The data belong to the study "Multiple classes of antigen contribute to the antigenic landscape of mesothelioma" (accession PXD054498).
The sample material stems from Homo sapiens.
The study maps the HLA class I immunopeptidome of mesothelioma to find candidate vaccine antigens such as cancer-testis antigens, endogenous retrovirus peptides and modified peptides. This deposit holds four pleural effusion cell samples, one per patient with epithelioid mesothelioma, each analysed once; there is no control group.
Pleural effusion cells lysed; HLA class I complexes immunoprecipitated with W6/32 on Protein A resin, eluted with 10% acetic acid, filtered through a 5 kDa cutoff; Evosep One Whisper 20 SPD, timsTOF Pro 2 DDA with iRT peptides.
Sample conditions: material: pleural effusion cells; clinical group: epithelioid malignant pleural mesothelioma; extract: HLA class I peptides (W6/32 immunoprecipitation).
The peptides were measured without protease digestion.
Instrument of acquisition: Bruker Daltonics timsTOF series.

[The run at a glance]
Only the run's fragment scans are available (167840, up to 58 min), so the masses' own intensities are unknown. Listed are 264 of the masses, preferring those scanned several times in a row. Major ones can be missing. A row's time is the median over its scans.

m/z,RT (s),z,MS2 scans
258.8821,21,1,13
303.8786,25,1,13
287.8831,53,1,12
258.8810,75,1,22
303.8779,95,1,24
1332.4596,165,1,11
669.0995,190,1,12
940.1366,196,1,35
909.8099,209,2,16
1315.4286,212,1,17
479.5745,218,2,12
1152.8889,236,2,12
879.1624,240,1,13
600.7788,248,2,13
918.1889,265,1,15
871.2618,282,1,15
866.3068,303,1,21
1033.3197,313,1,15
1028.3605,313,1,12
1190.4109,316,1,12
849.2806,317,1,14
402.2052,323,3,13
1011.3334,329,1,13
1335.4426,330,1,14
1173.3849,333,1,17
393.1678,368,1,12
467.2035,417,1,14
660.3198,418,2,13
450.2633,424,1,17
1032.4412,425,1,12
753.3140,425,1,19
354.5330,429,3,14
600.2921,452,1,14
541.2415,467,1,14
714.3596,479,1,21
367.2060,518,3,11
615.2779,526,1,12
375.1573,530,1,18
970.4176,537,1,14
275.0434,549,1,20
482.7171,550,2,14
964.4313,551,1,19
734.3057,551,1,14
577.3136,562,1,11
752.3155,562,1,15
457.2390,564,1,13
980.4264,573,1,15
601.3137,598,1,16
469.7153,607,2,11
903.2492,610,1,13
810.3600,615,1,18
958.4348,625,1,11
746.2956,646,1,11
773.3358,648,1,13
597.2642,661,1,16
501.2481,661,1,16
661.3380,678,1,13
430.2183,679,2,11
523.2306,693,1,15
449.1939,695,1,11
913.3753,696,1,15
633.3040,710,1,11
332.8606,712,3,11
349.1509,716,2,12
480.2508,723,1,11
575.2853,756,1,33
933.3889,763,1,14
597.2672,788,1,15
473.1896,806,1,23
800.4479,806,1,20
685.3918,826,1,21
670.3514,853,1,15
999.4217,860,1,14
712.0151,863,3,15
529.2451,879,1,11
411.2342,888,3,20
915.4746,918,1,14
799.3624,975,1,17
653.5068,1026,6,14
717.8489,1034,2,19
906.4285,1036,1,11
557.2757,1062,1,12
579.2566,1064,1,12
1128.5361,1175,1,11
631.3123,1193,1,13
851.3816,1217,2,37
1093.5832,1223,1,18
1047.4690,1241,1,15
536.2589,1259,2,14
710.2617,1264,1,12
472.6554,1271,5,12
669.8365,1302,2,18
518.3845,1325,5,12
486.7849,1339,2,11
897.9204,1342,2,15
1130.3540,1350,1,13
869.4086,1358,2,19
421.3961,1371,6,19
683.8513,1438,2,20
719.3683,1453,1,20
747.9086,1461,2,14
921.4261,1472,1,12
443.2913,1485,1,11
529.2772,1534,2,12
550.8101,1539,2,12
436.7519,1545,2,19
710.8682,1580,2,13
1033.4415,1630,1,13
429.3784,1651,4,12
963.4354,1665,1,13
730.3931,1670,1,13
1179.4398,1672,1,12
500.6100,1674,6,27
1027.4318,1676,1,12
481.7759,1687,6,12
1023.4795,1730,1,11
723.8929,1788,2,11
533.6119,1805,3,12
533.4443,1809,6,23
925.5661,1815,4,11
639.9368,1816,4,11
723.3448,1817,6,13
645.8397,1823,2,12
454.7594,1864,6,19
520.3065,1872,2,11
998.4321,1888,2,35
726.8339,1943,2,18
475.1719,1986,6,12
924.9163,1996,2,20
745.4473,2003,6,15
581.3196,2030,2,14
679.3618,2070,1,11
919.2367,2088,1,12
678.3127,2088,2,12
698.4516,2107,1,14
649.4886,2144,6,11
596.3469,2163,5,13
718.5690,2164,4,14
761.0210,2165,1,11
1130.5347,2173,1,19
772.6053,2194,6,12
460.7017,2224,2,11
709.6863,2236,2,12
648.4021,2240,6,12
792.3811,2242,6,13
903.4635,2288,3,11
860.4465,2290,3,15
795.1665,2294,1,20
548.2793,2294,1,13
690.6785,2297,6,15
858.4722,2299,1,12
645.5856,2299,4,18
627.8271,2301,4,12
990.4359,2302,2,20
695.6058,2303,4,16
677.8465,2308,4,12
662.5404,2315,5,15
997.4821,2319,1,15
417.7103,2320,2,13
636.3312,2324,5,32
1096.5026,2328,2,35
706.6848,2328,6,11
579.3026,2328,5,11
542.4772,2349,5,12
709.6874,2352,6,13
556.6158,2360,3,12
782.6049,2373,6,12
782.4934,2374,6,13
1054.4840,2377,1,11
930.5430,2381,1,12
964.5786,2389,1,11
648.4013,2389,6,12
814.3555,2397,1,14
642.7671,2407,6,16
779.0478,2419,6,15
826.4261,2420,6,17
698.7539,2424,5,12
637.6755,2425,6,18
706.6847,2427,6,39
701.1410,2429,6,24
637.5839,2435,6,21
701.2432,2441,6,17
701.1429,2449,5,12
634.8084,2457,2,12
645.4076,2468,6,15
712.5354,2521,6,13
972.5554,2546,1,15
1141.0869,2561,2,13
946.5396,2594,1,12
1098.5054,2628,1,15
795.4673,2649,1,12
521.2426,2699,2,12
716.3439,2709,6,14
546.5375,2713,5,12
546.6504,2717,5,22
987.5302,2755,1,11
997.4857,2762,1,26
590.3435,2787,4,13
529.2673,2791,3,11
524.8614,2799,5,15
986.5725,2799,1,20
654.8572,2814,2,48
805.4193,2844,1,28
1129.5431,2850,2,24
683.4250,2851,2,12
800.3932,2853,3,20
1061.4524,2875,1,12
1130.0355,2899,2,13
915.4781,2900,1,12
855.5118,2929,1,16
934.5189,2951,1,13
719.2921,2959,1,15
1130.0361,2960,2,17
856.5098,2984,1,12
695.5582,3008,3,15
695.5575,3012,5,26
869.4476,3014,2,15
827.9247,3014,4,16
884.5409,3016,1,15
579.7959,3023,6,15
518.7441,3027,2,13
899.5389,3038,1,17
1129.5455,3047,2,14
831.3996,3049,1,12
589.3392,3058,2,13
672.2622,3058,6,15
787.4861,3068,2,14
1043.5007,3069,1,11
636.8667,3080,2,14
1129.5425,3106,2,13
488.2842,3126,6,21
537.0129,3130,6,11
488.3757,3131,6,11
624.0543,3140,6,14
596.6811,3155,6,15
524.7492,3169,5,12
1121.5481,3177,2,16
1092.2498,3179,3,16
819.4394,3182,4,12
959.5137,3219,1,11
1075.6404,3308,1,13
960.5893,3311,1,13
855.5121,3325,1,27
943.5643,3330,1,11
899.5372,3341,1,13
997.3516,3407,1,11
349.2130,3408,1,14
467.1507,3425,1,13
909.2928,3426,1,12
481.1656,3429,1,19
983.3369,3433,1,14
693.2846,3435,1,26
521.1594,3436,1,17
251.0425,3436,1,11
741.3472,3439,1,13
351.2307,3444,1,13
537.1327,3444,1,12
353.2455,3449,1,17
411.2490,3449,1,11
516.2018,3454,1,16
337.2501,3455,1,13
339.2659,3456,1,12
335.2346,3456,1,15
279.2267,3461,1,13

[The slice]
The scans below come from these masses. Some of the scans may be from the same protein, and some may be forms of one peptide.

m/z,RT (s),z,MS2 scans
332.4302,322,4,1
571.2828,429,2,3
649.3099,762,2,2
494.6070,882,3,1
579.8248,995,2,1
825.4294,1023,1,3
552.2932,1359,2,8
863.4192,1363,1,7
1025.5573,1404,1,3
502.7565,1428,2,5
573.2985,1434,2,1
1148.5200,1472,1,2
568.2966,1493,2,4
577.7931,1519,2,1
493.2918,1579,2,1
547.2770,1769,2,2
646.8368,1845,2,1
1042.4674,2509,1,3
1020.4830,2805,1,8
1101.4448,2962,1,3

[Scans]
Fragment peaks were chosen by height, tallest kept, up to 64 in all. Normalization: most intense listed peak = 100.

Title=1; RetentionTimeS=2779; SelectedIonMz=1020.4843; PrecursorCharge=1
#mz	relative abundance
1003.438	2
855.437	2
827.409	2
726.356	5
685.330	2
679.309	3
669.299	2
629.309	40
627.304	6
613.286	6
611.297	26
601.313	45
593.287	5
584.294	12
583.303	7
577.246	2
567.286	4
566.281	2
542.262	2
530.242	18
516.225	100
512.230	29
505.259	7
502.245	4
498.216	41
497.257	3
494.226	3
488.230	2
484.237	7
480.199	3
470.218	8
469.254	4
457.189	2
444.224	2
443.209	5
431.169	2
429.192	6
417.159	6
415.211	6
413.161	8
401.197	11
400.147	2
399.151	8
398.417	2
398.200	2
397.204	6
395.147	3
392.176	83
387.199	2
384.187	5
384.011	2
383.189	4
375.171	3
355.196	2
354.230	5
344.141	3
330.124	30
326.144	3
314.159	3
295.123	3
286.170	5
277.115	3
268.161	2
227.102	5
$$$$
What it could be:
1) SVVDDIPEF	high, 99%
Protein: DIS3-like exonuclease 1 (DIS3L, Q8TF46)
Peak identities:
* 516.225 = b(5)
* 392.176 = y(3)
* 601.313 = a(6)
* 498.216 = b(5)-H2O
* 629.309 = b(6)
* 330.124 = int VDD
* 611.297 = b(6)-H2O
* 401.197 = b(4)
* 505.259 = y(4)
* 429.192 = int VVDD
* 443.209 = int VDDI
* 227.102 = int PE
* 726.356 = b(7)
* 286.170 = b(3)
* 383.189 = b(4)-H2O
* 277.115 = y(2)-H2O
* 344.141 = int DDI
* 295.123 = y(2)
* 488.230 = a(5)
* 1003.438 = precursor-NH3

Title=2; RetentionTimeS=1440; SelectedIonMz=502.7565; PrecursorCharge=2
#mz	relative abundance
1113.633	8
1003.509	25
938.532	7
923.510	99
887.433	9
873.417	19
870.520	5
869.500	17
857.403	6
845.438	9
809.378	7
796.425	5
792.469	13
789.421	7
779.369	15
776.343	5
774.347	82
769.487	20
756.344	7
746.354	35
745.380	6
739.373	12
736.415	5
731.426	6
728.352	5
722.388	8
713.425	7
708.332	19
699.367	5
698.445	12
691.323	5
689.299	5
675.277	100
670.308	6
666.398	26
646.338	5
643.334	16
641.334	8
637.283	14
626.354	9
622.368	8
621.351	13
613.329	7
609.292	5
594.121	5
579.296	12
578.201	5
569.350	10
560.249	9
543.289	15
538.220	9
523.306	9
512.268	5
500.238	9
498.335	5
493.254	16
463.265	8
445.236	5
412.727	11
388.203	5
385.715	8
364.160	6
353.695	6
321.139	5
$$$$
What it could be:
1) HHLGDDVVL	high, 99%
Protein: Beta-galactosidase (GLB1, P16278)
Peak identities:
* 675.277 = b(6)
* 774.347 = b(7)
* 746.354 = a(7)
* 873.417 = b(8)
* 560.249 = b(5)
* 756.344 = b(7)-H2O
* 445.236 = b(4)
* 388.203 = b(3)

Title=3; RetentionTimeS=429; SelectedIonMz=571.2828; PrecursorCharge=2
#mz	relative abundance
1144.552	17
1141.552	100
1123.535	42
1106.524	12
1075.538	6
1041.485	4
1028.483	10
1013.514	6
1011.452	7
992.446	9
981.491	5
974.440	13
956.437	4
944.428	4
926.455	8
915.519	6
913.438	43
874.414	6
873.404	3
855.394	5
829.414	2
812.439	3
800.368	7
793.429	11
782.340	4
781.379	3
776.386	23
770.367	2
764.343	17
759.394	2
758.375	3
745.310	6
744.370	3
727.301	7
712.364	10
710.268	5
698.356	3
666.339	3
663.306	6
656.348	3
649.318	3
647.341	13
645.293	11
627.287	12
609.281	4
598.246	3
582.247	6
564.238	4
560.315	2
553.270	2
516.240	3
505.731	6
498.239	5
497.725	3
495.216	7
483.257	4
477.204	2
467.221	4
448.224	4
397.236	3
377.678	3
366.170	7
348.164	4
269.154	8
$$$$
What it could be:
1) EVHESYKHL	high, 99%
Protein: Peroxisomal acyl-coenzyme A oxidase 1 (ACOX1, Q15067)
Peak identities:
* 1141.552 = precursor
* 913.438 = y(7)
* 776.386 = y(6)
* 647.341 = y(5)
* 992.446 = b(8)-H2O
* 269.154 = y(2)
* 366.170 = b(3)
* 727.301 = b(6)-H2O
* 495.216 = b(4)
* 582.247 = b(5)
* 505.731 = b(8)^2+
* 745.310 = b(6)
* 855.394 = b(7)-H2O
* 498.239 = y(8)-NH3^2+
* 564.238 = b(5)-H2O
* 467.221 = a(4)
* 348.164 = b(3)-H2O
* 448.224 = y(7)-H2O^2+
* 758.375 = y(6)-H2O
* 873.404 = b(7)
* 560.315 = y(4)
* 477.204 = b(4)-H2O

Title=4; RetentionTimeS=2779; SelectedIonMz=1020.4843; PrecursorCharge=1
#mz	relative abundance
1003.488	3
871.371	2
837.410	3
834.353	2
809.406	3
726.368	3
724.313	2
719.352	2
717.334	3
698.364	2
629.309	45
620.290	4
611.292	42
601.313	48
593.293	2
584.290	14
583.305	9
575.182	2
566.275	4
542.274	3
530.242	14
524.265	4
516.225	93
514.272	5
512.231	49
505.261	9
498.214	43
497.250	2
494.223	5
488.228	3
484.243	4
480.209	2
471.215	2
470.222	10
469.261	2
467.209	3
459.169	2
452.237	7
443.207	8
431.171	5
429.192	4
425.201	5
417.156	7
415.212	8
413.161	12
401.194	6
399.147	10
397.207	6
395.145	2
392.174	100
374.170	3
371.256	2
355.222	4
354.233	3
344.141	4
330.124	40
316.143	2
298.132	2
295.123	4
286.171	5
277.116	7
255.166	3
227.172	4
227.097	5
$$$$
The same precursor as scan 1 and at about the same time. Shared peaks include that scan's b(3), b(4), b(5), b(6), b(7), y(2), y(3) and y(4).
What it could be:
1) SVVDDIPEF	high, 99%
Protein: DIS3-like exonuclease 1 (DIS3L, Q8TF46)
Peak identities:
* 392.174 = y(3)
* 516.225 = b(5)
* 601.313 = a(6)
* 629.309 = b(6)
* 498.214 = b(5)-H2O
* 611.292 = b(6)-H2O
* 330.124 = int VDD
* 505.261 = y(4)
* 443.207 = int VDDI
* 277.116 = y(2)-H2O
* 401.194 = b(4)
* 286.171 = b(3)
* 227.097 = int PE
* 344.141 = int DDI
* 429.192 = int VVDD
* 620.290 = y(5)
* 295.123 = y(2)
* 1003.488 = precursor-NH3
* 488.228 = a(5)
* 717.334 = y(6)-H2O
* 374.170 = y(3)-H2O
* 726.368 = b(7)
* 837.410 = b(8)-H2O
* 698.364 = a(7)
* 834.353 = y(7)

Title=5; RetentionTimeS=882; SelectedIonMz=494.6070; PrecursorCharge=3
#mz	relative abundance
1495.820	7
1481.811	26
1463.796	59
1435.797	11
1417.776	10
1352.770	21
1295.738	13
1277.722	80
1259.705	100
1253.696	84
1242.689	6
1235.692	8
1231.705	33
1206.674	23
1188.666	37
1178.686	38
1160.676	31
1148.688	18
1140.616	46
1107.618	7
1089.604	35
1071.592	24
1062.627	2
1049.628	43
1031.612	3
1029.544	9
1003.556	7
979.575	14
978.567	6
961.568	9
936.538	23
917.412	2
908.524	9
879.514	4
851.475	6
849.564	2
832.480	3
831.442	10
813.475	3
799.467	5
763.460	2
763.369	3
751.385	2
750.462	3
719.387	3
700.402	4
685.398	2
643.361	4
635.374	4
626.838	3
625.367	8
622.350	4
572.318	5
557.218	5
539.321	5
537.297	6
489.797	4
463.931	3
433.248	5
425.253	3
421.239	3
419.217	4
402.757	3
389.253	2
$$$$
What it could be:
1) EVIHRKSKEVAW	high, 99%
Protein: Peroxisomal acyl-coenzyme A oxidase 1 (ACOX1, Q15067)
Peak identities:
* 1259.705 = b(11)-H2O
* 1253.696 = y(10)
* 1277.722 = b(11)
* 1140.616 = y(9)
* 1178.686 = a(10)
* 1188.666 = b(10)-H2O
* 1089.604 = b(9)-H2O
* 1481.811 = precursor
* 1206.674 = b(10)
* 1352.770 = y(11)
* 961.568 = b(8)-NH3
* 1235.692 = y(10)-H2O
* 1003.556 = y(8)
* 1107.618 = b(9)
* 978.567 = b(8)
* 489.797 = b(8)^2+
* 635.374 = b(5)
* 832.480 = b(7)-H2O
* 719.387 = y(6)
* 763.460 = b(6)

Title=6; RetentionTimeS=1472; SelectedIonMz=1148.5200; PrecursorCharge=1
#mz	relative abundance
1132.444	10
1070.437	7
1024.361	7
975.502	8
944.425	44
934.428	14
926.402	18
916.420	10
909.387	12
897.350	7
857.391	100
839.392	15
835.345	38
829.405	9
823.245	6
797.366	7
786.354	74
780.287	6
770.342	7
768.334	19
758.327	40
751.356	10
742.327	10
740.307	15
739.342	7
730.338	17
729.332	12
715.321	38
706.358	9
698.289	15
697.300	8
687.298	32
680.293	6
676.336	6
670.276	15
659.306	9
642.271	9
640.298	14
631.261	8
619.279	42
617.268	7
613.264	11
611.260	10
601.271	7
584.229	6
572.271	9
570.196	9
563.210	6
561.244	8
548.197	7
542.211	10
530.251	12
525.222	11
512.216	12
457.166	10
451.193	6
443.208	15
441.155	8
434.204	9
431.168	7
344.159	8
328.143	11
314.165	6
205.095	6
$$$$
What it could be:
1) DVVESQGAASW	high, 99%
Protein: DNA repair-scaffolding protein (SPIDR, Q14159)
Peak identities:
* 857.391 = b(9)
* 786.354 = b(8)
* 944.425 = b(10)
* 619.279 = y(6)
* 715.321 = b(7)
* 835.345 = y(8)
* 768.334 = b(8)-H2O
* 926.402 = b(10)-H2O
* 443.208 = b(4)
* 839.392 = b(9)-H2O
* 698.289 = b(7)-NH3
* 640.298 = b(6)-H2O
* 934.428 = y(9)
* 530.251 = b(5)
* 916.420 = y(9)-H2O
* 434.204 = y(4)
* 829.405 = a(9)
* 344.159 = int SQGA
* 697.300 = b(7)-H2O
* 601.271 = y(6)-H2O
* 205.095 = y(1)
* 314.165 = b(3)

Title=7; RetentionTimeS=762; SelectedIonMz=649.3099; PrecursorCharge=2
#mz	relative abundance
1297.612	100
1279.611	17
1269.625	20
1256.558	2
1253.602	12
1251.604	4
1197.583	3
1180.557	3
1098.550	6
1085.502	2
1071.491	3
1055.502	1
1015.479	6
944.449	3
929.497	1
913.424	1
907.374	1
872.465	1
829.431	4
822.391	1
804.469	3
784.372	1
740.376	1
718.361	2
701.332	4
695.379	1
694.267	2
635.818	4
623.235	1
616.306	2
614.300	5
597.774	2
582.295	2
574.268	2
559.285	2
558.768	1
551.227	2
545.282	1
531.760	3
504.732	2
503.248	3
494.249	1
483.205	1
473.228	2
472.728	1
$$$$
What it could be:
1) REAWASKDATY	fairly high, 90%
Protein: DNA replication licensing factor MCM7 (MCM7, P33993)
Peak identities:
* 1297.612 = precursor
* 1015.479 = b(9)
* 614.300 = b(5)
* 829.431 = b(7)
* 701.332 = b(6)
* 944.449 = b(8)
* 558.768 = b(10)^2+
* 472.728 = b(8)^2+

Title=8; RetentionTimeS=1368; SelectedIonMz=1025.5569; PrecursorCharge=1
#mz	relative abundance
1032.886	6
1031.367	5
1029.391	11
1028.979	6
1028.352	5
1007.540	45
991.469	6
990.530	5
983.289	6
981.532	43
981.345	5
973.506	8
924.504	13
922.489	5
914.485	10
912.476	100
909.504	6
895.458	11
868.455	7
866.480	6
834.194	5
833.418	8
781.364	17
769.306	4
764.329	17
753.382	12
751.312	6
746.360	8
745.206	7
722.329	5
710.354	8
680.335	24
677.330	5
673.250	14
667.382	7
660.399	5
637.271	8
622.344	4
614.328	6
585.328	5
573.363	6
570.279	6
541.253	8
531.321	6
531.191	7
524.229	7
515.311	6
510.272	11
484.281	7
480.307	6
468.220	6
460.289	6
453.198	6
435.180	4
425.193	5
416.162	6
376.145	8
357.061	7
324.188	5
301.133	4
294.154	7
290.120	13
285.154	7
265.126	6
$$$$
What it could be:
1) TYTSARTLL	high, 99%
Protein: DNA replication licensing factor MCM7 (MCM7, P33993)
Peak identities:
* 1007.540 = precursor-H2O
* 680.335 = b(6)
* 781.364 = b(7)
* 764.329 = b(7)-NH3
* 924.504 = y(8)
* 753.382 = a(7)
* 524.229 = b(5)
* 453.198 = b(4)
* 573.363 = y(5)
* 265.126 = b(2)
* 660.399 = y(6)
* 425.193 = a(4)
* 435.180 = b(4)-H2O

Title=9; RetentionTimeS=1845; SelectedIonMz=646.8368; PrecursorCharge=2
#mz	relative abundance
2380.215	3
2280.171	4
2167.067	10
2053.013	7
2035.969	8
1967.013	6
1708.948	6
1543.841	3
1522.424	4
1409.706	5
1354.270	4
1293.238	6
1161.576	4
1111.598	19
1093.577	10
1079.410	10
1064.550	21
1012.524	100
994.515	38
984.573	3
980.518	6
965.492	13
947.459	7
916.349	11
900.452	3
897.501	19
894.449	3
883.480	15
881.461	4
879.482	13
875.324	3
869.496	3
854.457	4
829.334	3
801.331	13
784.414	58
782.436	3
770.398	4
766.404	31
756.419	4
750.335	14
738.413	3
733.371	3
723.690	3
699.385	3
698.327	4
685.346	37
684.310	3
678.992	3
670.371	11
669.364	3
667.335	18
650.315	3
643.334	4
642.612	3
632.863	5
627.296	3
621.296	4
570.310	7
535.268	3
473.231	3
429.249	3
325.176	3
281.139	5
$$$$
What it could be:
1) EVVNKDVLDVY	high, 99%
Protein: DNA replication licensing factor MCM7 (MCM7, P33993)
Peak identities:
* 1012.524 = b(9)
* 784.414 = b(7)
* 994.515 = b(9)-H2O
* 685.346 = b(6)
* 766.404 = b(7)-H2O
* 1064.550 = y(9)
* 1111.598 = b(10)
* 897.501 = b(8)
* 667.335 = b(6)-H2O
* 879.482 = b(8)-H2O
* 965.492 = y(8)
* 1093.577 = b(10)-H2O
* 570.310 = b(5)
* 947.459 = y(8)-H2O
* 281.139 = y(2)
* 756.419 = a(7)
* 869.496 = a(8)

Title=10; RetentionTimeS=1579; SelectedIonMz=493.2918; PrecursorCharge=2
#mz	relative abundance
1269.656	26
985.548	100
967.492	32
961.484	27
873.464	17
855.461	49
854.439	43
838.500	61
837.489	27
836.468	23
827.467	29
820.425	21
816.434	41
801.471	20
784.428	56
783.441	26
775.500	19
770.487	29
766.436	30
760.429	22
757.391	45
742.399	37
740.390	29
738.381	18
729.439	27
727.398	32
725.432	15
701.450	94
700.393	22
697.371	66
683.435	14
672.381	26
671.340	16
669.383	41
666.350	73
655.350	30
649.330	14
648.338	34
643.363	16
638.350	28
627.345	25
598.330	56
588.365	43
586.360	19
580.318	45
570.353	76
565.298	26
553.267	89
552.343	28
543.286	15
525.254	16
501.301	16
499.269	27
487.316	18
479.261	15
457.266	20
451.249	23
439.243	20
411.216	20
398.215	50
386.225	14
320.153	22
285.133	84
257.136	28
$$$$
What it could be:
1) FHITVGKAI	high, 99%
Protein: Endoplasmic reticulum-Golgi intermediate compartment protein 2 (ERGIC2, Q96RQ1)
Peak identities:
* 701.450 = y(7)
* 285.133 = b(2)
* 570.353 = y(6)-H2O
* 838.500 = y(8)
* 598.330 = b(5)
* 398.215 = b(3)
* 580.318 = b(5)-H2O
* 588.365 = y(6)
* 655.350 = b(6)
* 257.136 = a(2)
* 499.269 = b(4)
* 783.441 = b(7)
* 836.468 = b(8)-H2O
* 487.316 = y(5)
* 683.435 = y(7)-H2O

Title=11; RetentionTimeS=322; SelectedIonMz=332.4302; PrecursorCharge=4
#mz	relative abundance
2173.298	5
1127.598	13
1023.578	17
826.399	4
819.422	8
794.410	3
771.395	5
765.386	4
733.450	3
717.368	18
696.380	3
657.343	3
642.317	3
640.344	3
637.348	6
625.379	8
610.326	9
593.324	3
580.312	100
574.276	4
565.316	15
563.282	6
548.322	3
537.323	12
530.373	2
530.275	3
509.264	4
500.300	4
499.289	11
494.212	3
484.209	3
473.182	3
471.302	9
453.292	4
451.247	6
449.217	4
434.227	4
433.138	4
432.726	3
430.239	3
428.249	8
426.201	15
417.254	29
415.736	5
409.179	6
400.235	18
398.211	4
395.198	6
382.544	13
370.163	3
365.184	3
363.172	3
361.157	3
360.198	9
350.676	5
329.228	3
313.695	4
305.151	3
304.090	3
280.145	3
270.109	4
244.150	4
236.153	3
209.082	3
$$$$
What it could be: unknown

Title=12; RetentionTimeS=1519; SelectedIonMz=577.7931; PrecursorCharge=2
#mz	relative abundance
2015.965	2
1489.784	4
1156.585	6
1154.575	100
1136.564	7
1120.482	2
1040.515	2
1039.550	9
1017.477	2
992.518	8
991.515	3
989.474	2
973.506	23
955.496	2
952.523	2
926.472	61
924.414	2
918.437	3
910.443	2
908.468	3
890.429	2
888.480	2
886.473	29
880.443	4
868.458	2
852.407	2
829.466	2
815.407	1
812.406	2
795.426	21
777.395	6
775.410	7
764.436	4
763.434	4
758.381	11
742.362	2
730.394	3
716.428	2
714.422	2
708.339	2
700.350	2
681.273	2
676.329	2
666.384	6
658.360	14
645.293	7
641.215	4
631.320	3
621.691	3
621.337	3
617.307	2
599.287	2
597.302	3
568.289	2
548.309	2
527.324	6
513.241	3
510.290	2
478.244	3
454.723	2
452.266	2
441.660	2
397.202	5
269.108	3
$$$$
What it could be:
1) DIMERIKSY	high, 99%
Protein: Zinc finger protein 14 homolog (ZFP14, Q9HCL3)
Peak identities:
* 1154.575 = precursor
* 926.472 = y(7)
* 886.473 = b(7)
* 973.506 = b(8)
* 795.426 = y(6)
* 758.381 = b(6)
* 1039.550 = y(8)
* 645.293 = b(5)
* 666.384 = y(5)
* 527.324 = int ERIK
* 397.202 = y(3)
* 730.394 = a(6)
* 908.468 = y(7)-H2O
* 269.108 = y(2)
* 478.244 = b(8)-H2O^2+
* 868.458 = b(7)-H2O
* 510.290 = y(4)
* 454.723 = y(7)-H2O^2+
* 955.496 = b(8)-H2O
* 617.307 = a(5)

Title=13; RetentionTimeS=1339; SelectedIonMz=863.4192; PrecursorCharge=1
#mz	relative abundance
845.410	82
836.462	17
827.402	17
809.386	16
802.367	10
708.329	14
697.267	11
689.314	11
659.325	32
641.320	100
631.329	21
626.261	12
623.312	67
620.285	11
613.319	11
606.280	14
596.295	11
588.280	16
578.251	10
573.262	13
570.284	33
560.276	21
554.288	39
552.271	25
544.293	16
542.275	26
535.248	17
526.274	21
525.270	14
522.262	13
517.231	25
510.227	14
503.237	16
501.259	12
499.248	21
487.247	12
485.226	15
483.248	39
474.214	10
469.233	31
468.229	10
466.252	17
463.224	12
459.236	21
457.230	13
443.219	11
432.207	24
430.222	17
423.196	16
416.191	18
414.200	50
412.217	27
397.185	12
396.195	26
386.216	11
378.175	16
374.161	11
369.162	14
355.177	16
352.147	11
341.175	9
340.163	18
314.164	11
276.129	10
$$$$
What it could be:
1) GVATTGTAW	medium, 75%
2) SAAVTGTAW	very low, 20%
Protein: DNA repair-scaffolding protein (SPIDR, Q14159), if the peptide is right
Peak identities, taking the likeliest candidate:
* 641.320 = b(8)-H2O
* 845.410 = precursor-H2O
* 570.284 = b(7)-H2O
* 659.325 = b(8)
* 469.233 = b(6)-H2O
* 412.217 = b(5)-H2O
* 517.231 = y(5)-H2O
* 631.329 = a(8)
* 416.191 = y(4)-H2O
* 430.222 = b(5)
* 535.248 = y(5)
* 588.280 = b(7)
* 487.247 = b(6)
* 689.314 = y(7)-H2O
* 276.129 = y(2)

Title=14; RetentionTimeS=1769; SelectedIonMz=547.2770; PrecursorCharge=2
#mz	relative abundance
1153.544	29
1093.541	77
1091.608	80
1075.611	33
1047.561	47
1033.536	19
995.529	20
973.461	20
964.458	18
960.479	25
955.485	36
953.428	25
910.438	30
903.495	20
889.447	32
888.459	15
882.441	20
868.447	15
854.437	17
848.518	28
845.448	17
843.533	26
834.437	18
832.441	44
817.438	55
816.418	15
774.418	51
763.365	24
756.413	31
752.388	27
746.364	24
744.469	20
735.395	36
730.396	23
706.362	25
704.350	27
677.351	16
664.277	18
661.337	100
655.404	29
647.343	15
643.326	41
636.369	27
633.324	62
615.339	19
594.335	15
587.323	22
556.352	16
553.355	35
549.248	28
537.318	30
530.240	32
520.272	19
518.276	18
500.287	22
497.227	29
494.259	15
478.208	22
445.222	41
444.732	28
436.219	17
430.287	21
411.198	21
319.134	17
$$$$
What it could be: no peptide assigned

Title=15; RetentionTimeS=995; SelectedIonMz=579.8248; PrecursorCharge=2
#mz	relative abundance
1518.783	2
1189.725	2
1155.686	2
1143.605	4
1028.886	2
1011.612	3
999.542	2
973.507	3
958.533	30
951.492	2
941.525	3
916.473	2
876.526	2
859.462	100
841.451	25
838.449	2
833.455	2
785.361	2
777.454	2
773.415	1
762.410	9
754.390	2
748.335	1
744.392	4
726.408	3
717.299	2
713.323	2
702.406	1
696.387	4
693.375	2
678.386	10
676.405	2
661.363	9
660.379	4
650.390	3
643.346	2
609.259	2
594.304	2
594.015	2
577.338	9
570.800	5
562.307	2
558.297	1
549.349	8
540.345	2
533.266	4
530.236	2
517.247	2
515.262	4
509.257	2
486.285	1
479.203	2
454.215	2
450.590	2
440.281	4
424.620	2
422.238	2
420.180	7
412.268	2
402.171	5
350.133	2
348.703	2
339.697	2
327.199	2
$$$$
What it could be:
1) TVVPTKLHTY	high, 99%
Protein: Endoplasmic reticulum-Golgi intermediate compartment protein 2 (ERGIC2, Q96RQ1)
Peak identities:
* 859.462 = y(7)
* 958.533 = y(8)
* 841.451 = y(7)-H2O
* 678.386 = int PTKLHT
* 762.410 = y(6)
* 661.363 = y(5)
* 577.338 = int PTKLH
* 402.171 = y(3)-H2O
* 515.262 = y(4)-H2O
* 533.266 = y(4)
* 440.281 = int PTKL
* 327.199 = int PTK
* 876.526 = b(8)
* 643.346 = y(5)-H2O

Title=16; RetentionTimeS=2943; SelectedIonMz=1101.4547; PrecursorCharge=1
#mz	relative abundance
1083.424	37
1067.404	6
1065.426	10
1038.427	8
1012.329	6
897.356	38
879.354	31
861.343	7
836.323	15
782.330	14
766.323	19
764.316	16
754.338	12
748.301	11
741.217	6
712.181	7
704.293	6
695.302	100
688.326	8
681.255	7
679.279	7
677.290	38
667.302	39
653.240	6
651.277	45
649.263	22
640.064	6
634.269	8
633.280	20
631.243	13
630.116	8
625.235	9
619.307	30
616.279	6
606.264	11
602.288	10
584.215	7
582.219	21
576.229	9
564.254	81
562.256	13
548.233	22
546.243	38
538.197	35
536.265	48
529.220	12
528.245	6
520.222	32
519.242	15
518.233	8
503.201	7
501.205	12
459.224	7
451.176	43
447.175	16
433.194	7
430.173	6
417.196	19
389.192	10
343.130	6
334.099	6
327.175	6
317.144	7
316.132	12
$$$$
What it could be:
1) FTSDLMSDW	high, 99%
Protein: Coiled-coil domain-containing protein 14 (CCDC14, Q49A88)
Peak identities:
* 695.302 = b(6)
* 564.254 = b(5)
* 536.265 = a(5)
* 651.277 = y(5)
* 451.176 = b(4)
* 667.302 = a(6)
* 546.243 = b(5)-H2O
* 897.356 = b(8)
* 677.290 = b(6)-H2O
* 1083.424 = precursor-H2O
* 538.197 = y(4)
* 879.354 = b(8)-H2O
* 633.280 = y(5)-H2O
* 417.196 = int TSDL
* 764.316 = b(7)-H2O
* 782.330 = b(7)
* 754.338 = a(7)
* 748.301 = y(6)-H2O
* 334.099 = int MSD

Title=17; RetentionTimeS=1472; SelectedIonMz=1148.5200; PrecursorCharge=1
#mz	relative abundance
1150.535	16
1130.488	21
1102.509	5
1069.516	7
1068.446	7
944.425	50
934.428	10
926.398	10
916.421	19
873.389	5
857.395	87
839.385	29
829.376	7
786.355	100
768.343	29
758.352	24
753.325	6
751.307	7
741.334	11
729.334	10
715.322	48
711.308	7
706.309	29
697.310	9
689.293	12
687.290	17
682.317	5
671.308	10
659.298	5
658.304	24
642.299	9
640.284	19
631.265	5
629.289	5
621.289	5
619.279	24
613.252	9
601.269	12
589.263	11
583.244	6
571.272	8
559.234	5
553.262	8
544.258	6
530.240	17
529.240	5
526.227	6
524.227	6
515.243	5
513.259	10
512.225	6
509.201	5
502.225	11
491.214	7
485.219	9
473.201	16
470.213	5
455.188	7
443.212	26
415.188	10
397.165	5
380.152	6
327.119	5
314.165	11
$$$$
The same precursor as scan 6 and at about the same time. The peaks in common include scan 6's b(4), b(5), b(7), b(8), b(9), b(10), y(6) and y(9).
What it could be:
1) DVVESQGAASW	high, 99%
Protein: DNA repair-scaffolding protein (SPIDR, Q14159)
Peak identities:
* 786.355 = b(8)
* 857.395 = b(9)
* 944.425 = b(10)
* 715.322 = b(7)
* 768.343 = b(8)-H2O
* 706.309 = y(7)
* 839.385 = b(9)-H2O
* 443.212 = b(4)
* 658.304 = b(6)
* 758.352 = a(8)
* 619.279 = y(6)
* 1130.488 = precursor-H2O
* 640.284 = b(6)-H2O
* 916.421 = y(9)-H2O
* 530.240 = b(5)
* 473.201 = y(5)-H2O
* 601.269 = y(6)-H2O
* 689.293 = y(7)-NH3
* 314.165 = b(3)
* 926.398 = b(10)-H2O
* 934.428 = y(9)
* 697.310 = b(7)-H2O
* 491.214 = y(5)
* 512.225 = b(5)-H2O
* 659.298 = b(6) 13C

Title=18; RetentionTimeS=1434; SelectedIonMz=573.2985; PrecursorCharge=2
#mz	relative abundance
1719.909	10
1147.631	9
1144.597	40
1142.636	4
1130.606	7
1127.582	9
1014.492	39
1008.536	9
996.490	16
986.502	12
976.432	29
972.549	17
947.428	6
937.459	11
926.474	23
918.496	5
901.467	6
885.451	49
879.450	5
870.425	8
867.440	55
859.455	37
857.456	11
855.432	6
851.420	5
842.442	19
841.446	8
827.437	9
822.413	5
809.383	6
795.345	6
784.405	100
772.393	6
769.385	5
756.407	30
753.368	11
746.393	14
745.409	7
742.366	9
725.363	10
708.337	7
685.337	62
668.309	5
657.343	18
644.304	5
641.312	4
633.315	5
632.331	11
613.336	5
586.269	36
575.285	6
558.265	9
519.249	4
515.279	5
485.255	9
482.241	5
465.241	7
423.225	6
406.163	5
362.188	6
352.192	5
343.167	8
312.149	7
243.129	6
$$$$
What it could be:
1) HRYEVVTEL	high, 99%
Protein: Phospholipase DDHD1 (DDHD1, Q8NEL9)
Peak identities:
* 784.405 = b(6)
* 685.337 = b(5)
* 867.440 = b(7)-H2O
* 885.451 = b(7)
* 1014.492 = b(8)
* 586.269 = b(4)
* 756.407 = a(6)
* 657.343 = a(5)
* 996.490 = b(8)-H2O
* 986.502 = a(8)
* 857.456 = a(7)
* 1008.536 = y(8)
* 243.129 = y(2)-H2O
* 362.188 = y(3)
* 668.309 = b(5)-NH3

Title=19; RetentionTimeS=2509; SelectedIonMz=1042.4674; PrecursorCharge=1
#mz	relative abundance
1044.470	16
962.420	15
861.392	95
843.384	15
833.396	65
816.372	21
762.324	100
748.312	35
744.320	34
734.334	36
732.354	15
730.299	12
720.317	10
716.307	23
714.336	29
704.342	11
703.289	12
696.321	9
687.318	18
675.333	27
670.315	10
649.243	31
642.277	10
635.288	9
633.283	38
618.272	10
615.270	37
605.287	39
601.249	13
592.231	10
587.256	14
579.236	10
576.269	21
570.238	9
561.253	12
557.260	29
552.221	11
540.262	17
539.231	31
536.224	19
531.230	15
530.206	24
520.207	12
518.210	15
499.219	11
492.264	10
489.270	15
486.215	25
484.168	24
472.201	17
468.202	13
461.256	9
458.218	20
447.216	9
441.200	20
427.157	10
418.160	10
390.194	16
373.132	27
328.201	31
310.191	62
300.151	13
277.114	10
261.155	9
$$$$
What it could be:
1) GEGEIFEVY	high, 99%
Protein: Interleukin-1 receptor-associated kinase 3 (IRAK3, Q9Y616)
Peak identities:
* 762.324 = b(7)
* 861.392 = b(8)
* 833.396 = a(8)
* 605.287 = a(6)
* 633.283 = b(6)
* 615.270 = b(6)-H2O
* 734.334 = a(7)
* 744.320 = b(7)-H2O
* 557.260 = y(4)
* 373.132 = b(4)
* 486.215 = b(5)
* 458.218 = a(5)
* 390.194 = int EIF
* 489.270 = int IFEV
* 843.384 = b(8)-H2O
* 300.151 = int GEI
* 468.202 = b(5)-H2O
* 447.216 = int GEIF

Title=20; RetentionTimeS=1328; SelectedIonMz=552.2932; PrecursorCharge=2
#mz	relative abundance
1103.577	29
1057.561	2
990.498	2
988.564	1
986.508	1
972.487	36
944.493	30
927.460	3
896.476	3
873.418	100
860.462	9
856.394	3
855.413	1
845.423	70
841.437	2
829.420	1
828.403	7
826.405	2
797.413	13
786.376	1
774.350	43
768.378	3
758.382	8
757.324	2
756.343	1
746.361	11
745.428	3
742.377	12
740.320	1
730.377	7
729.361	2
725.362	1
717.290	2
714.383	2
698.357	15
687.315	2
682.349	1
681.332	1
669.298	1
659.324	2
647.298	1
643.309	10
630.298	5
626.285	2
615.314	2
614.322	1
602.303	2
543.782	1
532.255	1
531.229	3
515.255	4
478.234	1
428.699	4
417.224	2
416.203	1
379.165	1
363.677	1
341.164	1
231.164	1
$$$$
What it could be:
1) DKDRQMVVL	high, 99%
Protein: Glia maturation factor gamma (GMFG, O60234)
Peak identities:
* 873.418 = b(7)
* 845.423 = a(7)
* 774.350 = b(6)
* 972.487 = b(8)
* 944.493 = a(8)
* 1103.577 = precursor
* 746.361 = a(6)
* 643.309 = b(5)
* 860.462 = y(7)
* 515.255 = b(4)
* 428.699 = b(7)-NH3^2+
* 531.229 = int DRQM
* 856.394 = b(7)-NH3
* 745.428 = y(6)
* 757.324 = b(6)-NH3
* 615.314 = a(5)
* 626.285 = b(5)-NH3
* 988.564 = y(8)
* 543.782 = precursor-NH3^2+
* 855.413 = b(7)-H2O
* 478.234 = b(8)-NH3^2+
* 416.203 = int RQM
* 756.343 = b(6)-H2O
* 231.164 = y(2)
* 379.165 = b(6)-NH3^2+

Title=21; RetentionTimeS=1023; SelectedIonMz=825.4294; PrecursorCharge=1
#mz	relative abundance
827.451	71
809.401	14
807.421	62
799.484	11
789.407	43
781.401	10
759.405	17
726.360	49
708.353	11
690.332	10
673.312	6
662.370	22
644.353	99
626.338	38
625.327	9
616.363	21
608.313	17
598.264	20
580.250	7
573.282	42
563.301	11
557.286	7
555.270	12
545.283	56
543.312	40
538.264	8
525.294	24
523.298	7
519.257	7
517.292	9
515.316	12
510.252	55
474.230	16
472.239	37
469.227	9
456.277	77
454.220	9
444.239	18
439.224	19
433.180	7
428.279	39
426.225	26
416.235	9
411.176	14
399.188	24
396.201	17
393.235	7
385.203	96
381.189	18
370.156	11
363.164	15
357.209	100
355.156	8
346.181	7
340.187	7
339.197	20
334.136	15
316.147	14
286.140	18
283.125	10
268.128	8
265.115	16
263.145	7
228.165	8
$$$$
What it could be:
1) VKEVSTY	fairly high, 90%
Peak identities:
* 357.209 = b(3)
* 644.353 = b(6)
* 456.277 = b(4)
* 807.421 = precursor-H2O
* 726.360 = y(6)
* 543.312 = b(5)
* 428.279 = a(4)
* 626.338 = b(6)-H2O
* 525.294 = b(5)-H2O
* 616.363 = a(6)
* 598.264 = y(5)
* 444.239 = int KEVS
* 265.115 = y(2)-H2O
* 316.147 = int EVS
* 515.316 = a(5)
* 708.353 = y(6)-H2O
* 370.156 = y(3)
* 283.125 = y(2)
* 469.227 = y(4)
* 228.165 = b(2)
* 580.250 = y(5)-H2O

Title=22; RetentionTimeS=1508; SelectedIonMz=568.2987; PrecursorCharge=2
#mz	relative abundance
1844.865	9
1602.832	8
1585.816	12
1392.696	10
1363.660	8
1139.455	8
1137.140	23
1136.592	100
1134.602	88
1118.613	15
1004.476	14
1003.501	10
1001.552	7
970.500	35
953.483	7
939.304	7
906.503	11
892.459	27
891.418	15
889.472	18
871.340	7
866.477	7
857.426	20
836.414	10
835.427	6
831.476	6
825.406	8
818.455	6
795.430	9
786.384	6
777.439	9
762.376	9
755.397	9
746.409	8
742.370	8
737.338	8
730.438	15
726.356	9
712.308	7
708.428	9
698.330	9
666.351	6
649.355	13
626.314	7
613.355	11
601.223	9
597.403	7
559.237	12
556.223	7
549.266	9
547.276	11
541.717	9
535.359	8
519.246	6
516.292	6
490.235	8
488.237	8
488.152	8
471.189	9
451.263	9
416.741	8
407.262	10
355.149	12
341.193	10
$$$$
What it could be:
1) DEENLKKIF	medium, 75%
2) DDQEIKKFL	very low, 10%
Protein: Serine/threonine-protein kinase SIK3 (SIK3, Q9Y2K2), if the peptide is right
Peak identities, taking the likeliest candidate:
* 970.500 = b(8)
* 857.426 = b(7)
* 1003.501 = y(8)-NH3
* 407.262 = y(3)
* 601.223 = b(5)
* 535.359 = y(4)
* 488.152 = b(4)
* 953.483 = b(8)-NH3
* 712.308 = b(6)-NH3

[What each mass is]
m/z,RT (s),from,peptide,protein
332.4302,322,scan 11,unknown,-
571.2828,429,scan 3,EVHESYKHL,ACOX1
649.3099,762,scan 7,REAWASKDATY,MCM7
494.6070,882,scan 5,EVIHRKSKEVAW,ACOX1
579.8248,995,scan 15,TVVPTKLHTY,ERGIC2
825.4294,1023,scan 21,VKEVSTY,-
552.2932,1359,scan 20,DKDRQMVVL,GMFG
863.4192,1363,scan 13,GVATTGTAW (uncertain),"SPIDR, if the peptide is right"
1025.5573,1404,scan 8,TYTSARTLL,MCM7
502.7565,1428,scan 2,HHLGDDVVL,GLB1
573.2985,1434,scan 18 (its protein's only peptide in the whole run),HRYEVVTEL,DDHD1 (rests on one peptide)
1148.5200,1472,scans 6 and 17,DVVESQGAASW,SPIDR
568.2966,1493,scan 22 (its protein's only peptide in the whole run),DEENLKKIF (uncertain),"SIK3, if the peptide is right (rests on one peptide)"
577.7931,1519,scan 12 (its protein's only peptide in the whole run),DIMERIKSY,ZFP14 (rests on one peptide)
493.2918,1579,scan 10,FHITVGKAI,ERGIC2
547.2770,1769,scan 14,unknown,-
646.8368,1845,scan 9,EVVNKDVLDVY,MCM7
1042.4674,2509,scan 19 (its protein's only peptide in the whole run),GEGEIFEVY,IRAK3 (rests on one peptide)
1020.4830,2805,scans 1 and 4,SVVDDIPEF,DIS3L
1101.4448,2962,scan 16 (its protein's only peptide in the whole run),FTSDLMSDW,CCDC14 (rests on one peptide)

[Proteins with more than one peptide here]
- Scans 3 and 5: 2 peptides of Peroxisomal acyl-coenzyme A oxidase 1 (ACOX1, Q15067). These scans cover residues 505-516 and 645-653 of its 660 residues.
- Scans 7, 8 and 9: 3 peptides of DNA replication licensing factor MCM7 (MCM7, P33993). These scans cover residues 92-102 and 590-607 of its 719 residues.
- Scans 10 and 15: 2 peptides of Endoplasmic reticulum-Golgi intermediate compartment protein 2 (ERGIC2, Q96RQ1). These scans cover residues 185-193 and 252-261 of its 377 residues.